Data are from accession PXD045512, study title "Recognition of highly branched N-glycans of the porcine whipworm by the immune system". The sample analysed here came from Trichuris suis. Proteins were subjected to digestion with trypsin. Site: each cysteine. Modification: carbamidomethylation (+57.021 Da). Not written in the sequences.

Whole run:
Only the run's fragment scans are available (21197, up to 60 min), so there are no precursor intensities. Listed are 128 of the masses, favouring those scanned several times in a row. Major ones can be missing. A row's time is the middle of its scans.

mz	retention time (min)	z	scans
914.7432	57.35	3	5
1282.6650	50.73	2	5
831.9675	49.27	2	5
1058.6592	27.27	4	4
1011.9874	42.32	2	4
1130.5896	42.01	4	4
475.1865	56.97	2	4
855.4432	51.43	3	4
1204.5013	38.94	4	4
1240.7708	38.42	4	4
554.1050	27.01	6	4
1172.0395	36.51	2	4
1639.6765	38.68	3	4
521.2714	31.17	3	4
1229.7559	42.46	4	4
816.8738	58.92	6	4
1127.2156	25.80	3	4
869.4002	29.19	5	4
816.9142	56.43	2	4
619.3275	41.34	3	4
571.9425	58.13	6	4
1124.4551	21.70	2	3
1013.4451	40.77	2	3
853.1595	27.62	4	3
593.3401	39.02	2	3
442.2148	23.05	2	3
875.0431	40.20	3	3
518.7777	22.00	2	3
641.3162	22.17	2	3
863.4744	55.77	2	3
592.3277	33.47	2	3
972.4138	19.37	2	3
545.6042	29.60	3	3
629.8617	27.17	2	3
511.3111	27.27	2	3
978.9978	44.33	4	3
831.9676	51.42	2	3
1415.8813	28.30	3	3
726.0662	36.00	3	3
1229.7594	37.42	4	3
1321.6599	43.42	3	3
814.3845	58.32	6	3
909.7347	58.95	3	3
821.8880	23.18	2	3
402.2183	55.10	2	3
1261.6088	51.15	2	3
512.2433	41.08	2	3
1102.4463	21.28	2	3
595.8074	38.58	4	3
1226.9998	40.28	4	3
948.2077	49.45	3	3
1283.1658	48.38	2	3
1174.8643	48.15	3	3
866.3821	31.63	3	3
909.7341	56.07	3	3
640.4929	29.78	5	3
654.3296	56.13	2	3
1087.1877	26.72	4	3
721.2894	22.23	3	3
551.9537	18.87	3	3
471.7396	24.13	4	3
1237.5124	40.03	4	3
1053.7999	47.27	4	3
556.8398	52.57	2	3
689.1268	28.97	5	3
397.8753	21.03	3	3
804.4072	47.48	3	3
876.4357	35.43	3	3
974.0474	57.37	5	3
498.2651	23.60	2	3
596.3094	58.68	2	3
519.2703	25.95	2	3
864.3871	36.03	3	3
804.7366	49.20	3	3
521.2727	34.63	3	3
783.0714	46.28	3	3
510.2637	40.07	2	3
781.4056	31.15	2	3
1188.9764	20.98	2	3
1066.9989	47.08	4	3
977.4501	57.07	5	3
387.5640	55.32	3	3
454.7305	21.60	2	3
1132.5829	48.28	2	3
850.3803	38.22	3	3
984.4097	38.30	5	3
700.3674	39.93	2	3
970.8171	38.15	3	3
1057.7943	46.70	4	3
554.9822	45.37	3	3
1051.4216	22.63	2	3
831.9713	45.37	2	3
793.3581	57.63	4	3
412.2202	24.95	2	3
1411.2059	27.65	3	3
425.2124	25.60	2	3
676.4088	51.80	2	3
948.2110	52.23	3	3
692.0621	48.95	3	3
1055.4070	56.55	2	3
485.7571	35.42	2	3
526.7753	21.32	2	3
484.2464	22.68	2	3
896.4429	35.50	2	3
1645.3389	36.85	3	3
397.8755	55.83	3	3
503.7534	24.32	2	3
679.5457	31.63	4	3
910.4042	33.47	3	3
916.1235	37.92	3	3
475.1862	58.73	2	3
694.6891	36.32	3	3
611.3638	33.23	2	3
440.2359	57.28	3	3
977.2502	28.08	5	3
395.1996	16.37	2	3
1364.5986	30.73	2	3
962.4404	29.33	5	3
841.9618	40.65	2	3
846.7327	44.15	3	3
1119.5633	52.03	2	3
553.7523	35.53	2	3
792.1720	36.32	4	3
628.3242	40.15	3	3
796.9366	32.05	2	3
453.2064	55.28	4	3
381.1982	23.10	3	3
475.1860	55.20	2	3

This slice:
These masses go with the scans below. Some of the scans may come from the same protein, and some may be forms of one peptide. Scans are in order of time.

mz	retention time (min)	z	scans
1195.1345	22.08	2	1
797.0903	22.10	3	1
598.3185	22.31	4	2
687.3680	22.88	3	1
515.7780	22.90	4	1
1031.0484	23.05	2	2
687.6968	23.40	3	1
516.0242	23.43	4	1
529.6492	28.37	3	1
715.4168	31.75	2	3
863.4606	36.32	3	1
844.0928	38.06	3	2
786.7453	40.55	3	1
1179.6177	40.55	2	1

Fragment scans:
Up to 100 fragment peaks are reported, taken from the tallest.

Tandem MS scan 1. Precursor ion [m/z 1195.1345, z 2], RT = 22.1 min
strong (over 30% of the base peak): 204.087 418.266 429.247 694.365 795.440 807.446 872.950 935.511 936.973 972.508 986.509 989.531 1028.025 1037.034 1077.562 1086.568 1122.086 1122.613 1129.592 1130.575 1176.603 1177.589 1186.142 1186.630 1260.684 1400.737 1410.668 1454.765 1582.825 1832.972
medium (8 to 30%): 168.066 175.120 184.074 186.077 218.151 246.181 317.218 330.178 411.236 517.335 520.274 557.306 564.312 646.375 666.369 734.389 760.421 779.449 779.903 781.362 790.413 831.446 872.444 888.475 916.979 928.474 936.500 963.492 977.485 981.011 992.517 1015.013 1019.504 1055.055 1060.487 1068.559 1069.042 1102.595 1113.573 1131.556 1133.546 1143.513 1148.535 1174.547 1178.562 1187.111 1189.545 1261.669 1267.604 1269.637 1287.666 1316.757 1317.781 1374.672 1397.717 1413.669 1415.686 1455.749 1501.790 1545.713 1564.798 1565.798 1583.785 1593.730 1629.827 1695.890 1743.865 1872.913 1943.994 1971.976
First choice: SNKVQHIQGHGTITGANEVTVAK
Conf.: 99%
Peak assignments:
b2-H2O: 184.074
y2: 218.151
y3: 317.218
b3: 330.178
b4-H2O: 411.236
y4: 418.266
b4: 429.247
y5: 517.335
b5: 557.306
y6: 646.375
a6: 666.369
b6: 694.365
y7: 760.421
a7: 779.449
b15(2+): 779.903
b7-NH3: 790.413
b7: 807.446
y8: 831.446
b17(2+): 872.444
b17(2+)+i: 872.950
y9: 888.475
y18(2+): 916.979
b18-NH3(2+): 928.474
b8: 935.511
b18(2+): 936.973
y10-NH3: 972.508
b19-H2O(2+): 977.485
y19(2+): 981.011
b19(2+): 986.509
y10: 989.531
b9: 992.517
b20-H2O(2+): 1028.025
b20(2+): 1037.034
b21-H2O(2+): 1077.562
b21(2+): 1086.568
y11: 1102.595
b22-NH3(2+): 1113.573
b22(2+): 1122.086
b10: 1129.592
prec-H2O(2+): 1186.142
b11: 1186.630
y13: 1260.684
b12-H2O: 1269.637
b12: 1287.666
y14: 1397.717
b13: 1400.737
y15: 1454.765
b14: 1501.790
y16-H2O: 1564.798
y16-NH3: 1565.798
y16: 1582.825
b16: 1629.827
y17: 1695.890
b17: 1743.865
y18: 1832.972
b18: 1872.913
y19-NH3: 1943.994
b19: 1971.976

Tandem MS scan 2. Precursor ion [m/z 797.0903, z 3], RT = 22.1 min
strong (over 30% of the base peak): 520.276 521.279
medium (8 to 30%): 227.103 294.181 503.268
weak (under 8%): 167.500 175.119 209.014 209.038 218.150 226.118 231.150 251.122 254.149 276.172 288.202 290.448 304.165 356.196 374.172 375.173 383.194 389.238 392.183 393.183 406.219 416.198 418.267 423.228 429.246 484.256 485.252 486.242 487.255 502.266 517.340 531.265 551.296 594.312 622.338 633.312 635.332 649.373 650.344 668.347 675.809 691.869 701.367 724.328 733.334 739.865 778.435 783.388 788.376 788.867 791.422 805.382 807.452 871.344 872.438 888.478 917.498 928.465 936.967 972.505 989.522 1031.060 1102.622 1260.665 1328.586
The same neutral mass as scan 1, in a different charge state and at about the same time. The peaks in common include scan 1's b17(2+), b18(2+), y2, y4, y5, y9, y10 and y13.
First choice: SNKVQHIQGHGTITGANEVTVAK
Conf.: 90%
Peak assignments:
y2: 218.150
y4: 418.267
b4: 429.246
y5: 517.340
y13-NH3(2+): 622.338
b12-H2O(2+): 635.332
b13-H2O(2+): 691.869
y16-NH3(2+): 783.388
prec-NH3(3+): 791.422
b7: 807.452
b17(2+): 872.438
y9: 888.478
b8-H2O: 917.498
b18-NH3(2+): 928.465
b18(2+): 936.967
y10-NH3: 972.505
y10: 989.522
y11: 1102.622
y13: 1260.665

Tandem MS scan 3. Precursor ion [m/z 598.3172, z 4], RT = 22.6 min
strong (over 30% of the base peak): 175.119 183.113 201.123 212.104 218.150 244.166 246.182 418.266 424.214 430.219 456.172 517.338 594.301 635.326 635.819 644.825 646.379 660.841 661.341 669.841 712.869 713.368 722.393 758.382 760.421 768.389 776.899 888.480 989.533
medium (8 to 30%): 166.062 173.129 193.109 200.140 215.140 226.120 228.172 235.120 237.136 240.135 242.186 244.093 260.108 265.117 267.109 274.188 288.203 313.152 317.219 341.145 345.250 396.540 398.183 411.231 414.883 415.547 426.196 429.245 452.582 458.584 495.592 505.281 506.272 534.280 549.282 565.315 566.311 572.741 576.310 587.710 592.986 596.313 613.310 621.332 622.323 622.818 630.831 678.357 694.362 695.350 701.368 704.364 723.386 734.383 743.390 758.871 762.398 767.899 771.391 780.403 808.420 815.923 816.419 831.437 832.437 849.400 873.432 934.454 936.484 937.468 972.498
First choice: SNKVQ(deam)HIQGHGTITGANEVTVAK
Conf.: 50%
Next best: SNKVQHIQ(deam)GHGTITGANEVTVAK (25%); SN(deam)KVQHIQGHGTITGANEVTVAK (20%)
Same sequence; the site is what is uncertain.
Peak assignments for the leading candidate:
y2-H2O: 200.140
y2-NH3: 201.123
y2: 218.150
b3-NH3: 313.152
y3: 317.219
b11(3+): 396.540
b4-H2O: 411.231
y4: 418.266
b4: 429.245
b12(3+): 430.219
y5: 517.338
b11(2+): 594.301
y13-NH3(2+): 622.323
b12-H2O(2+): 635.819
b12(2+): 644.825
y6: 646.379
b6: 695.350
b13(2+): 701.368
y7-NH3: 743.390
y7: 760.421
b15-H2O(2+): 771.391
b15(2+): 780.403
b16(2+): 815.923
b16(2+)+i: 816.419
y9: 888.480
b8: 936.484
b18(2+): 937.468
y10-NH3: 972.498
y10: 989.533

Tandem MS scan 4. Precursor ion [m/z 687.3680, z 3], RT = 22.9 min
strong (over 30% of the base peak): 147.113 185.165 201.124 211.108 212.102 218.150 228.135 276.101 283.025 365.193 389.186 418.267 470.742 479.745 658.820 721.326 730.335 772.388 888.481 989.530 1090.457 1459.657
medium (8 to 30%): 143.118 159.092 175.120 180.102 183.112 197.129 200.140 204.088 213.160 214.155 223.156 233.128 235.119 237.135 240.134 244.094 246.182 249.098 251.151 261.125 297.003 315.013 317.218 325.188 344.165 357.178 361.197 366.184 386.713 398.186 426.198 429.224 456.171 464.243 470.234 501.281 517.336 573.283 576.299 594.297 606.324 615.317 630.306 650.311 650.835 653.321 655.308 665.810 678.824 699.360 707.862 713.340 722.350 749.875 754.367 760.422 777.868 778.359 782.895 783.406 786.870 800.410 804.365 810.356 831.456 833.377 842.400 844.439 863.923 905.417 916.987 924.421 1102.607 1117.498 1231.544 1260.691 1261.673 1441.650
Compared with scan 2, the neutral mass is about 329.17 Da lighter. The peaks in common include scan 2's y2, y4, y5, y9, y10, y11 and y13. Shifted by that mass, divided by the ion's charge: that scan's b17(2+) to 707.862 (b14(2+) here), b18(2+) to 772.388 (b15(2+) here).
First choice: VQHIQGHGTITGANEVTVAK
Conf.: 99%
Peak assignments:
y1: 147.113
a2: 200.140
y2-NH3: 201.124
b2-NH3: 211.108
y2: 218.150
internal HI-CO: 223.156
b2: 228.135
internal NE: 244.094
internal HI: 251.151
y3: 317.218
b3: 365.193
y4: 418.267
b8(2+): 429.224
b9-H2O(2+): 470.742
b9(2+): 479.745
y5: 517.336
b12(2+): 615.317
b13(2+): 650.835
b14(2+): 707.862
y7: 760.422
b15(2+): 772.388
y16-NH3(2+): 783.406
b7: 800.410
y8: 831.456
b17-NH3(2+): 863.923
y9: 888.481
y18(2+): 916.987
y10: 989.530
y11: 1102.607
y13: 1260.691

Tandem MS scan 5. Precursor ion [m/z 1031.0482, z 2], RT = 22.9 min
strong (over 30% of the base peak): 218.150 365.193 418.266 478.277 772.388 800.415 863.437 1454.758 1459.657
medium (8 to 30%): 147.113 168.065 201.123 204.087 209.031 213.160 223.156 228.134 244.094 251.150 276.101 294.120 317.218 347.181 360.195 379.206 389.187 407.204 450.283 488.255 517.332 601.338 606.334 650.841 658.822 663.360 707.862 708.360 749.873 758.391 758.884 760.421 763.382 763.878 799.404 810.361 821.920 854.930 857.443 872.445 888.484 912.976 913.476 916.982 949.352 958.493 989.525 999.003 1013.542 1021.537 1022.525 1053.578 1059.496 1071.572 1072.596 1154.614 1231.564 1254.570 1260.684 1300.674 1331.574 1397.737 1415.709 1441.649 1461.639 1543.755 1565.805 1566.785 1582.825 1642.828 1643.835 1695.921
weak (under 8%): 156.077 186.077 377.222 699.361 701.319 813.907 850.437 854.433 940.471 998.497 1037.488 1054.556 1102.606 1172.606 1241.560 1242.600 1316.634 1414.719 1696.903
First choice: VQHIQGHGTITGANEVTVAK picked at isotope +1
Conf.: 99%
Peak assignments:
y1: 147.113
y2-NH3: 201.123
y2: 218.150
internal HI-CO: 223.156
b2: 228.134
internal NE: 244.094
internal HI: 251.150
y3: 317.218
b3-H2O: 347.181
b3: 365.193
internal QHI: 379.206
y4: 418.266
a4: 450.283
b4: 478.277
y5: 517.332
b5: 606.334
b13(2+): 650.841
b6: 663.360
b14(2+): 707.862
b14(2+)+i: 708.360
y7: 760.421
b15-H2O(2+): 763.382
b15-NH3(2+): 763.878
b15(2+): 772.388
b7: 800.415
b16(2+): 821.920
b8: 857.443
b17-H2O(2+): 863.437
b17(2+): 872.445
y9: 888.484
b18-H2O(2+): 912.976
b18-NH3(2+): 913.476
y18(2+): 916.982
b9-H2O: 940.471
b9: 958.493
y10: 989.525
prec-H2O(2+): 1021.537
b10-NH3: 1054.556
b10: 1071.572
y11: 1102.606
b11-H2O: 1154.614
b11: 1172.606
y13: 1260.684
b13: 1300.674
y14: 1397.737
b14: 1414.719
y15: 1454.758
b15: 1543.755
y16-NH3: 1565.805
y16: 1582.825
b16: 1642.828
b16+i: 1643.835
y17: 1695.921

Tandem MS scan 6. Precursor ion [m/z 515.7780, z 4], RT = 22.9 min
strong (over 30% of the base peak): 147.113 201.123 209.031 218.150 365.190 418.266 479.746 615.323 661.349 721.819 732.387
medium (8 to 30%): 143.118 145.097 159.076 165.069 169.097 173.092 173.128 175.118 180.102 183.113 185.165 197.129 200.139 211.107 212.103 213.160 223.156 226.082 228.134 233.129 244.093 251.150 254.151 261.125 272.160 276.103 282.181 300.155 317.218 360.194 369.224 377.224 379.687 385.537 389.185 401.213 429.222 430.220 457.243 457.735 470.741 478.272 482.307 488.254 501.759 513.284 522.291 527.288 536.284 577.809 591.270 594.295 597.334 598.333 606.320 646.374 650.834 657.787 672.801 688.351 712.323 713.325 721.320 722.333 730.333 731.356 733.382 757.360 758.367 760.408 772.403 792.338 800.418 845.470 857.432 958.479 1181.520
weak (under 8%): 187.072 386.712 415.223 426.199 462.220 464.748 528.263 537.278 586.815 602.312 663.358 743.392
The same neutral mass as scan 4, at another charge and at about the same time. The peaks in common include that scan's b9(2+), b12(2+), b13(2+), y1, y2, y3, y4 and y7.
First choice: VQHIQGHGTITGANEVTVAK
Conf.: 99%
Peak assignments:
y1: 147.113
a2: 200.139
y2-NH3: 201.123
b2-NH3: 211.107
y2: 218.150
b2: 228.134
internal GTI-H2O: 254.151
internal GTI: 272.160
y3: 317.218
b3: 365.190
y4: 418.266
b8(2+): 429.222
b9-H2O(2+): 470.741
b4: 478.272
b9(2+): 479.746
b10-H2O(2+): 527.288
b10(2+): 536.284
b11-H2O(2+): 577.809
b11(2+): 586.815
b12-H2O(2+): 606.320
b12(2+): 615.323
y6: 646.374
b13(2+): 650.834
b6: 663.358
y7-NH3: 743.392
y7: 760.408
b7: 800.418
b8: 857.432
b9: 958.479

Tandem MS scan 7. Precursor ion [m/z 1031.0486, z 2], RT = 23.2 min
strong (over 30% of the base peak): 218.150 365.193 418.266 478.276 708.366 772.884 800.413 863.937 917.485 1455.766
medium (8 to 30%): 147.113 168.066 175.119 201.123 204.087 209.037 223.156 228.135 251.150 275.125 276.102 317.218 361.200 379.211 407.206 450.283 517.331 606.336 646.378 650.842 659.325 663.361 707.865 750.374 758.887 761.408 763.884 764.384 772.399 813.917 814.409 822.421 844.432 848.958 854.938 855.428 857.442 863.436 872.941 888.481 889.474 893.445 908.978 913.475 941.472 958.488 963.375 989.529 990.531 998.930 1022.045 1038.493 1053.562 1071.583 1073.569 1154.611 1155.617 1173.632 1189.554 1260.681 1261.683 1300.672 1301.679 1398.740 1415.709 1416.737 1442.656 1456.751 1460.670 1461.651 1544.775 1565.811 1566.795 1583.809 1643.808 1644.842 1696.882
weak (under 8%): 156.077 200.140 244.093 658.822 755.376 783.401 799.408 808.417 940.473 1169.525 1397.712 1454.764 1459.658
Relative to scan 6, the neutral mass is about 1.00 Da heavier. Shared peaks include that scan's b8, b9, b13(2+), y1, y2, y3, y4 and y6. Moved by the same mass: that scan's y7 to 761.408.
First choice: VQHIQGHGTITGAN(deam)EVTVAK
Conf.: 99%
Peak assignments:
y1: 147.113
a2: 200.140
y2-NH3: 201.123
y2: 218.150
internal HI-CO: 223.156
b2: 228.135
internal GAN(deam): 244.093
internal HI: 251.150
y3: 317.218
b3: 365.193
internal QHI: 379.211
y4: 418.266
a4: 450.283
b4: 478.276
y5: 517.331
b5: 606.336
y6: 646.378
b13(2+): 650.842
b6: 663.361
b14(2+): 708.366
y7: 761.408
b15-H2O(2+): 763.884
b15-H2O(2+)+i: 764.384
b15(2+): 772.884
b7-NH3: 783.401
b7: 800.413
b16(2+): 822.421
y17(2+): 848.958
b8: 857.442
b17-H2O(2+): 863.937
b17(2+): 872.941
y9: 889.474
y18-NH3(2+): 908.978
b18-H2O(2+): 913.475
y18(2+): 917.485
b9-H2O: 940.473
b9-NH3: 941.472
b9: 958.488
prec-H2O(2+): 1022.045
b10-H2O: 1053.562
b10: 1071.583
b11-H2O: 1154.611
b11-H2O+i: 1155.617
y13: 1261.683
b13: 1300.672
b13+i: 1301.679
b14-H2O: 1397.712
y14: 1398.740
b14: 1415.709
y15: 1455.766
b15: 1544.775
y16-H2O: 1565.811
y16-NH3: 1566.795
y16: 1583.809
b16: 1643.808
y17: 1696.882

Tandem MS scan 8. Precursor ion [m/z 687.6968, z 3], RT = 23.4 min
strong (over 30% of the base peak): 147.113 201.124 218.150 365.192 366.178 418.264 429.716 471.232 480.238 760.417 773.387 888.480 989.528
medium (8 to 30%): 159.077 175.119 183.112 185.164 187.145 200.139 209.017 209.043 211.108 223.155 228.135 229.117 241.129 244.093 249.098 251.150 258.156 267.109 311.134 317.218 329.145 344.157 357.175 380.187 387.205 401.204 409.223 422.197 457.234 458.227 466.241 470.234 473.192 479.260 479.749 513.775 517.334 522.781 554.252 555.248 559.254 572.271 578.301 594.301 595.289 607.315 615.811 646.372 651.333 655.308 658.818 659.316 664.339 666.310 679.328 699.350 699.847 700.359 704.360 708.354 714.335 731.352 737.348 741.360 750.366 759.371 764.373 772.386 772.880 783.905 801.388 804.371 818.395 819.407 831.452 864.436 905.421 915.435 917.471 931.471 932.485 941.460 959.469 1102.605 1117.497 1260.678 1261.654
The same neutral mass as scan 7, in a different charge state and at about the same time. A modification may sit on another residue here, which would move the fragments between the two sites. The peaks in common include scan 7's b14(2+), b15(2+), y1, y2, y3, y4, y5 and y6.
First choice: VQ(deam)HIQGHGTITGANEVTVAK
Conf.: 60%
Next best: VQHIQ(deam)GHGTITGANEVTVAK (15%)
Same sequence; the site is what is uncertain.
Peak assignments for the leading candidate:
y1: 147.113
internal GT: 159.077
y2-H2O: 200.139
a2: 201.124
b2-H2O: 211.108
y2: 218.150
internal HI-CO: 223.155
b2: 229.117
internal NE: 244.093
internal HI: 251.150
internal Q(deam)H: 267.109
y3: 317.218
internal TGAN: 344.157
b3: 366.178
b7(2+): 401.204
y4: 418.264
b8(2+): 429.716
b9-H2O(2+): 471.232
b4: 479.260
b9(2+): 480.238
y5: 517.334
b11-H2O(2+): 578.301
b5: 607.315
b12(2+): 615.811
y6: 646.372
b13(2+): 651.333
b6: 664.339
b14-H2O(2+): 699.350
b14-NH3(2+): 699.847
b14(2+): 708.354
y7: 760.417
b15-NH3(2+): 764.373
b15(2+): 772.880
b15(2+)+i: 773.387
b7: 801.388
y8: 831.452
y9: 888.480
a9: 931.471
b9-H2O: 941.460
b9: 959.469
y10: 989.528
y11: 1102.605
y13: 1260.678

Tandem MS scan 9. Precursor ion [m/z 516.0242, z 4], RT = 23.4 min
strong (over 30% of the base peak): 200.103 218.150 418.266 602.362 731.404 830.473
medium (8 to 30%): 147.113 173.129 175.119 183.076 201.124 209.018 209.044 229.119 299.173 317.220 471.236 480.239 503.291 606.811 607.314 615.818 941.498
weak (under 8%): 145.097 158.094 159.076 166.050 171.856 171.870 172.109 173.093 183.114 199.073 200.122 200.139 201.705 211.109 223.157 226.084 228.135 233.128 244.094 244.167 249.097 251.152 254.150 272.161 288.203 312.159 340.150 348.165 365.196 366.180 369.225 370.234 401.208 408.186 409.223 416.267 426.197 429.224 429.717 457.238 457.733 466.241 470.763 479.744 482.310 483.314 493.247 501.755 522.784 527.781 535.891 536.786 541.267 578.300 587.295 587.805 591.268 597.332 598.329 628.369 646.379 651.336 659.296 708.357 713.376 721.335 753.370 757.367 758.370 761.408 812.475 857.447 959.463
The same neutral mass as scan 7, at another charge and at about the same time. A modification may sit on another residue here, which would move the fragments between the two sites. The peaks in common include scan 7's b2, b3, b14(2+), y1, y2, y3, y4 and y6.
First choice: VQHIQ(deam)GHGTITGANEVTVAK
Conf.: 60%
Next best: VQ(deam)HIQGHGTITGANEVTVAK (30%)
Same sequence; the site is what is uncertain.
Peak assignments for the leading candidate:
y1: 147.113
a2: 200.139
y2-NH3: 201.124
b2-NH3: 211.109
y2: 218.150
b2: 228.135
internal GTI-H2O: 254.150
internal GTI: 272.161
y3: 317.220
b3-NH3: 348.165
b3: 365.196
b7(2+): 401.208
internal HGTI: 409.223
y4: 418.266
b8(2+): 429.717
b9-H2O(2+): 471.236
b9(2+): 480.239
b10-H2O(2+): 527.781
b10(2+): 536.786
b11-H2O(2+): 578.300
b11(2+): 587.295
b12-H2O(2+): 606.811
b5: 607.314
b12(2+): 615.818
y6-H2O: 628.369
y6: 646.379
b13(2+): 651.336
b14(2+): 708.357
b9: 959.463

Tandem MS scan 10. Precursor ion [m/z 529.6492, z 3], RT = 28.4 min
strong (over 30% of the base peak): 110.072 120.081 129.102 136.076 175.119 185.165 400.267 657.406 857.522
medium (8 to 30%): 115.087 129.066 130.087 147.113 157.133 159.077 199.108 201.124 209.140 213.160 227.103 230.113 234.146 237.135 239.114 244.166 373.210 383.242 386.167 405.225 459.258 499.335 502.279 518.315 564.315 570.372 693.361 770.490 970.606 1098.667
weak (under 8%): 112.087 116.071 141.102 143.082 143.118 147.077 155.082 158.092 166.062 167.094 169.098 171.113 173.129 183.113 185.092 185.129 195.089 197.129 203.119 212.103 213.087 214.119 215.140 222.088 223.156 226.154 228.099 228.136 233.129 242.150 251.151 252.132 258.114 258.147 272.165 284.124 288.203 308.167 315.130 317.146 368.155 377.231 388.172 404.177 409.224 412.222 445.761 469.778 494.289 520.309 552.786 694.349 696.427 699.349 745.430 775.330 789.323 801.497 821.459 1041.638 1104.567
First choice: VISSTGALSLSAVPKR picked at isotope +1
Conf.: 99%
Peak assignments:
imm. R-NH3: 112.087
y1-NH3: 158.092
y1: 175.119
a2: 185.165
internal TGA-H2O: 212.103
b2: 213.160
internal TGA: 230.113
internal GAL: 242.150
internal SAV: 258.147
internal STGA: 317.146
y7-NH3(2+): 377.231
y3-NH3: 383.242
y3: 400.267
y4: 499.335
y5: 570.372
y6: 657.406
y7: 770.490
y8: 857.522
y9: 970.606
y10: 1041.638
y11: 1098.667

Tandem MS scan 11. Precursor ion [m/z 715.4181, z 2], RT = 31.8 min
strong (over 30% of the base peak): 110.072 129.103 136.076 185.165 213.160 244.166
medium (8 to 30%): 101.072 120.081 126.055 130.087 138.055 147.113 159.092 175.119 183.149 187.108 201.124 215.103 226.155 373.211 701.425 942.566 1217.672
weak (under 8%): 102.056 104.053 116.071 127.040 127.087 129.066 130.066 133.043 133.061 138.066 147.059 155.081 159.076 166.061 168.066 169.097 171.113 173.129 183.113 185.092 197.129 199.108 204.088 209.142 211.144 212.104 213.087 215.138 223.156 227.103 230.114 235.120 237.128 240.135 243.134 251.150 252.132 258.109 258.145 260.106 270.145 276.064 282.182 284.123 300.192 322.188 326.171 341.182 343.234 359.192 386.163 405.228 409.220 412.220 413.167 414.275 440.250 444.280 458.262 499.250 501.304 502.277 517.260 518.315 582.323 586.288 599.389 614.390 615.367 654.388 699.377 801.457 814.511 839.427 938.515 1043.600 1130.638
First choice: VISSTGALSLSAVPK
Conf.: 99%
Peak assignments:
y1-H2O: 129.103
y1-NH3: 130.087
y1: 147.113
a2: 185.165
internal TGA-H2O: 212.104
b2: 213.160
y2-H2O: 226.155
internal TGA: 230.114
internal SAV-H2O: 240.135
y2: 244.166
internal SAV: 258.145
b3-H2O: 282.182
b3: 300.192
y3: 343.234
internal SLSA: 359.192
y4: 414.275
y5: 501.304
y6: 614.390
y7: 701.425
y8: 814.511
y10: 942.566
y11: 1043.600
y12: 1130.638
y13: 1217.672

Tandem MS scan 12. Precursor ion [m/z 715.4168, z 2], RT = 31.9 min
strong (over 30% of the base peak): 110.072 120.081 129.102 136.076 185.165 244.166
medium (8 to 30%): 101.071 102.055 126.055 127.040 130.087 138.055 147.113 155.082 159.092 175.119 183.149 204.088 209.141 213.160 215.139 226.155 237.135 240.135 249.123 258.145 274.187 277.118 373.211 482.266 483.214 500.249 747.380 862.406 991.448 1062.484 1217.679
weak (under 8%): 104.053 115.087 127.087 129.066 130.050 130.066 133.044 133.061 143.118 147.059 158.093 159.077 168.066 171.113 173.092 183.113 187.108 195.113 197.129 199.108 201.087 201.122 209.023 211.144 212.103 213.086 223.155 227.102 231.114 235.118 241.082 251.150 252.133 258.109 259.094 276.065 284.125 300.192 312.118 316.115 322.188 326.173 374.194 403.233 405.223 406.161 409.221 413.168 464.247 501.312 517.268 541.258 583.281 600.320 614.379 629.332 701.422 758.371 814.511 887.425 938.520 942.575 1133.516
The same precursor as scan 11 and at about the same time. Recurring here: that scan's y1, y2, y5, y6, y7, y8, y10 and y13.
First choice: VISSTGALSLSAVPK
Conf.: 99%
Peak assignments:
y1-H2O: 129.102
y1-NH3: 130.087
y1: 147.113
a2: 185.165
b2: 213.160
y2-H2O: 226.155
y2: 244.166
b3: 300.192
y5: 501.312
y6: 614.379
y7: 701.422
y8: 814.511
y10: 942.575
y13: 1217.679

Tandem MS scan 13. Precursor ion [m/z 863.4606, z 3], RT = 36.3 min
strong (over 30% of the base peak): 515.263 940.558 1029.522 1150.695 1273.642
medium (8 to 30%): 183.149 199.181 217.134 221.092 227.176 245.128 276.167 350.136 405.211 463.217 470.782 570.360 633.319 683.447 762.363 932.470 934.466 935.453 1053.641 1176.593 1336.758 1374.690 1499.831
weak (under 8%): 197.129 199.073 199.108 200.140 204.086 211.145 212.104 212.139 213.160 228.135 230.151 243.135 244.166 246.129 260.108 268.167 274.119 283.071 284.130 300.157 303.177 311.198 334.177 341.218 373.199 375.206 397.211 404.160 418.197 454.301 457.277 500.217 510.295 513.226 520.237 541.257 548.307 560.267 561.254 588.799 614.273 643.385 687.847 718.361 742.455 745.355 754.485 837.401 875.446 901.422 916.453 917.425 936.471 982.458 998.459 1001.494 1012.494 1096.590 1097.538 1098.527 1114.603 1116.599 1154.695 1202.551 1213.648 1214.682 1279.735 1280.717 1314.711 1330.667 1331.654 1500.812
First choice: TKNILIASGSEVTPFPGIEIDETR picked at isotope +1
Conf.: 99%
Peak assignments:
b2-H2O: 212.139
b2: 230.151
internal PGI: 268.167
y2: 276.167
internal GIE: 300.157
internal NIL: 341.218
internal PGIE: 397.211
y3: 405.211
internal NILI: 454.301
b4: 457.277
internal PGIEI: 510.295
y9(2+): 515.263
y4: 520.237
b5: 570.360
y10(2+): 588.799
y5: 633.319
b6: 683.447
y12(2+): 687.847
b7: 754.485
y6: 762.363
y7: 875.446
y8: 932.470
y9-NH3: 1012.494
y9: 1029.522
b11-H2O: 1096.590
b11: 1114.603
y10: 1176.593
y11: 1273.642
y12: 1374.690

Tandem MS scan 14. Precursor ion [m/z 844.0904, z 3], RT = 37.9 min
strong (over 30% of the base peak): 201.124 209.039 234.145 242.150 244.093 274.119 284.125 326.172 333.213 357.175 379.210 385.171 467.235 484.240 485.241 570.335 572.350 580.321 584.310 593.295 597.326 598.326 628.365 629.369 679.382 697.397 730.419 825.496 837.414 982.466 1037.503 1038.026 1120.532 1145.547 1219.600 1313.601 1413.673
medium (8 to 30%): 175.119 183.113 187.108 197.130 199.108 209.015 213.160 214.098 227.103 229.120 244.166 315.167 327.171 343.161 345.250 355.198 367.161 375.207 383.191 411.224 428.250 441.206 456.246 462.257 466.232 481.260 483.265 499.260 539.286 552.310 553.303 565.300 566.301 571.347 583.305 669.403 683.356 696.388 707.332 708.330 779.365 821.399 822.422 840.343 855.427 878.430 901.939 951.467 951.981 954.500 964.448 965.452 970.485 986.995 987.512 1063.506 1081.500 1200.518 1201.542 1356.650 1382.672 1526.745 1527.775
First choice: LGADVTAVEFLGHVGGQGIDMEVSK picked at isotope +1
Conf.: 99%
Peak assignments:
y2: 234.145
b3: 242.150
internal GAD: 244.093
y3: 333.213
internal GADV: 343.161
b4: 357.175
a5: 428.250
b5: 456.246
y4: 462.257
b6-H2O: 539.286
y5: 593.295
y14(2+): 707.332
y6: 708.330
y7: 821.399
y16(2+): 837.414
y8: 878.430
y17(2+): 901.939
y18(2+): 951.467
y19(2+): 986.995
y20(2+): 1037.503
y10: 1063.506
y11: 1120.532
y12: 1219.600
y13: 1356.650
y14: 1413.673
y15: 1526.745

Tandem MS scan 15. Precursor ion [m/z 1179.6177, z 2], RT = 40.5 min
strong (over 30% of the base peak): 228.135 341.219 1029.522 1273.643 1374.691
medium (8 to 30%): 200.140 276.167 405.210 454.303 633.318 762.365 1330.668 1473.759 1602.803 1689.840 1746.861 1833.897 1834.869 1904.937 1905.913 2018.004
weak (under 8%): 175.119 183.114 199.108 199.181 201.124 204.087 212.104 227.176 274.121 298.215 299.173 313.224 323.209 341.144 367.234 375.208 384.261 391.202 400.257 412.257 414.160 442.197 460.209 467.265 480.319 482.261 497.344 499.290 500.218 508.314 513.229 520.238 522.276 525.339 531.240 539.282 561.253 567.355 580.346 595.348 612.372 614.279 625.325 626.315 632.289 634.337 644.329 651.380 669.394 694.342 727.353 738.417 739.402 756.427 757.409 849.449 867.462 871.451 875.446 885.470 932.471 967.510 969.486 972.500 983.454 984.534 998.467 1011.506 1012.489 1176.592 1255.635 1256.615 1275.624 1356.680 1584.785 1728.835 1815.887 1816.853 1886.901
First choice: NILIASGSEVTPFPGIEIDETR
Conf.: 99%
Peak assignments:
y1: 175.119
internal VT-H2O: 183.114
internal TP: 199.108
internal IL-CO: 199.181
a2: 200.140
internal VT: 201.124
internal IL: 227.176
b2: 228.135
y2: 276.167
internal LIA: 298.215
a3: 313.224
b3-H2O: 323.209
b3: 341.219
y3: 405.210
b4: 454.303
a5: 497.344
b5-NH3: 508.314
y4: 520.238
b5: 525.339
b6-NH3: 595.348
b6: 612.372
internal PGIEID: 625.325
y5: 633.318
b7-H2O: 651.380
b7: 669.394
b8-H2O: 738.417
b8-NH3: 739.402
b8: 756.427
y6: 762.365
b9-H2O: 867.462
y7: 875.446
b9: 885.470
y8: 932.471
b10-NH3: 967.510
b10: 984.534
y9-H2O: 1011.506
y9-NH3: 1012.489
y9: 1029.522
y10: 1176.592
y11-H2O: 1255.635
y11-NH3: 1256.615
y11: 1273.643
y12-H2O: 1356.680
y12: 1374.691
y13: 1473.759
y14-H2O: 1584.785
y14: 1602.803
y15: 1689.840
y16-H2O: 1728.835
y16: 1746.861
y17-H2O: 1815.887
y17-NH3: 1816.853
y17: 1833.897
y18-H2O: 1886.901
y18: 1904.937
y19: 2018.004

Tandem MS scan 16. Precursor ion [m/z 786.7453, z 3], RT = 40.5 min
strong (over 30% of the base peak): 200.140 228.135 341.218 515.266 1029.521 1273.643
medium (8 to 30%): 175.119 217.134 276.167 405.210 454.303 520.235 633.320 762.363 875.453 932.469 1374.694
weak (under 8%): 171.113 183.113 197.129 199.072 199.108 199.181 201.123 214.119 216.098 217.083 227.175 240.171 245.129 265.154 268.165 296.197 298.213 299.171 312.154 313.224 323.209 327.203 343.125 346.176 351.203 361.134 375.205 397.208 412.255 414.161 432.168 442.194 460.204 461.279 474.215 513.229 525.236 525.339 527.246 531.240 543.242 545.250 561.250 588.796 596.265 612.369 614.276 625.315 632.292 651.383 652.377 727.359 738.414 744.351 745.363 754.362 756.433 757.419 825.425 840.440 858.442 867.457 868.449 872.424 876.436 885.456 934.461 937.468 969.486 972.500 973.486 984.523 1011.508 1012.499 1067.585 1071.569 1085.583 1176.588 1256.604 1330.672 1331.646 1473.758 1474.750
Same neutral mass as scan 15, in a different charge state and at about the same time. Shared peaks include scan 15's y6, y7, y8, y9, y10, y11, y12 and y13.
First choice: NILIASGSEVTPFPGIEIDETR
Conf.: 99%
Peak assignments:
internal GI: 171.113
y1: 175.119
internal VT-H2O: 183.113
internal SE-H2O: 199.072
internal TP: 199.108
internal IL-CO: 199.181
a2: 200.140
internal VT: 201.123
internal ASG: 216.098
internal SE: 217.083
internal PF-CO: 217.134
internal IL: 227.175
b2: 228.135
internal PF: 245.129
internal PGI: 268.165
y2: 276.167
internal LIA: 298.213
a3: 313.224
b3-H2O: 323.209
b3: 341.218
internal TPF: 346.176
internal SGSE: 361.134
internal PGIE: 397.208
y3: 405.210
b4: 454.303
y9(2+): 515.266
y4: 520.235
b5: 525.339
y10(2+): 588.796
b6: 612.369
internal PGIEID: 625.315
y5: 633.320
b7-H2O: 651.383
b8-H2O: 738.414
y6-H2O: 744.351
b8: 756.433
y6: 762.363
b9-H2O: 867.457
b9-NH3: 868.449
y7: 875.453
y8: 932.469
y9-H2O: 1011.508
y9-NH3: 1012.499
y9: 1029.521
b11-H2O: 1067.585
b11: 1085.583
y10: 1176.588
y11-NH3: 1256.604
y11: 1273.643
y12: 1374.694
y13: 1473.758
y13+i: 1474.750

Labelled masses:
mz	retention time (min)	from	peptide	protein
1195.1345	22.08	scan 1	SNKVQHIQGHGTITGANEVTVAK	Dihydrolipoyl dehydrogenase (A0A085M5K5)
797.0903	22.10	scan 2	SNKVQHIQGHGTITGANEVTVAK	Dihydrolipoyl dehydrogenase (A0A085M5K5)
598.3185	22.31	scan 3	SNKVQ(deam)HIQGHGTITGANEVTVAK (site uncertain)	Dihydrolipoyl dehydrogenase (A0A085M5K5)
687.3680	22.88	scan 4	VQHIQGHGTITGANEVTVAK	Dihydrolipoyl dehydrogenase (A0A085M5K5)
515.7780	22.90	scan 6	VQHIQGHGTITGANEVTVAK	Dihydrolipoyl dehydrogenase (A0A085M5K5)
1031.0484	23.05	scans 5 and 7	VQHIQGHGTITGANEVTVAK picked at isotope +1	Dihydrolipoyl dehydrogenase (A0A085M5K5)
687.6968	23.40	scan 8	VQ(deam)HIQGHGTITGANEVTVAK (uncertain)	Dihydrolipoyl dehydrogenase (A0A085M5K5), if the peptide is right
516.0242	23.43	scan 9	VQHIQ(deam)GHGTITGANEVTVAK (site uncertain)	Dihydrolipoyl dehydrogenase (A0A085M5K5)
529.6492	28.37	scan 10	VISSTGALSLSAVPKR picked at isotope +1	Dihydrolipoyl dehydrogenase (A0A085M5K5)
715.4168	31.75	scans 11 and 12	VISSTGALSLSAVPK	Dihydrolipoyl dehydrogenase (A0A085M5K5)
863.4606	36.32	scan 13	TKNILIASGSEVTPFPGIEIDETR picked at isotope +1	Dihydrolipoyl dehydrogenase (A0A085M5K5)
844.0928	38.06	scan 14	LGADVTAVEFLGHVGGQGIDMEVSK picked at isotope +1	Dihydrolipoyl dehydrogenase (A0A085M5K5)
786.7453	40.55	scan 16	NILIASGSEVTPFPGIEIDETR	Dihydrolipoyl dehydrogenase (A0A085M5K5)
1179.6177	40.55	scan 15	NILIASGSEVTPFPGIEIDETR	Dihydrolipoyl dehydrogenase (A0A085M5K5)

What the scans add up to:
- Scans 1, 2, 3, 4, 5, 6, 7, 9, 10, 11, 12, 13, 14, 15 and 16: 7 peptides of Dihydrolipoyl dehydrogenase (M513_06698, A0A085M5K5). These scans cover residues 135-157, 167-206 and 226-250 of its 501 residues. Scan 8 may belong here too.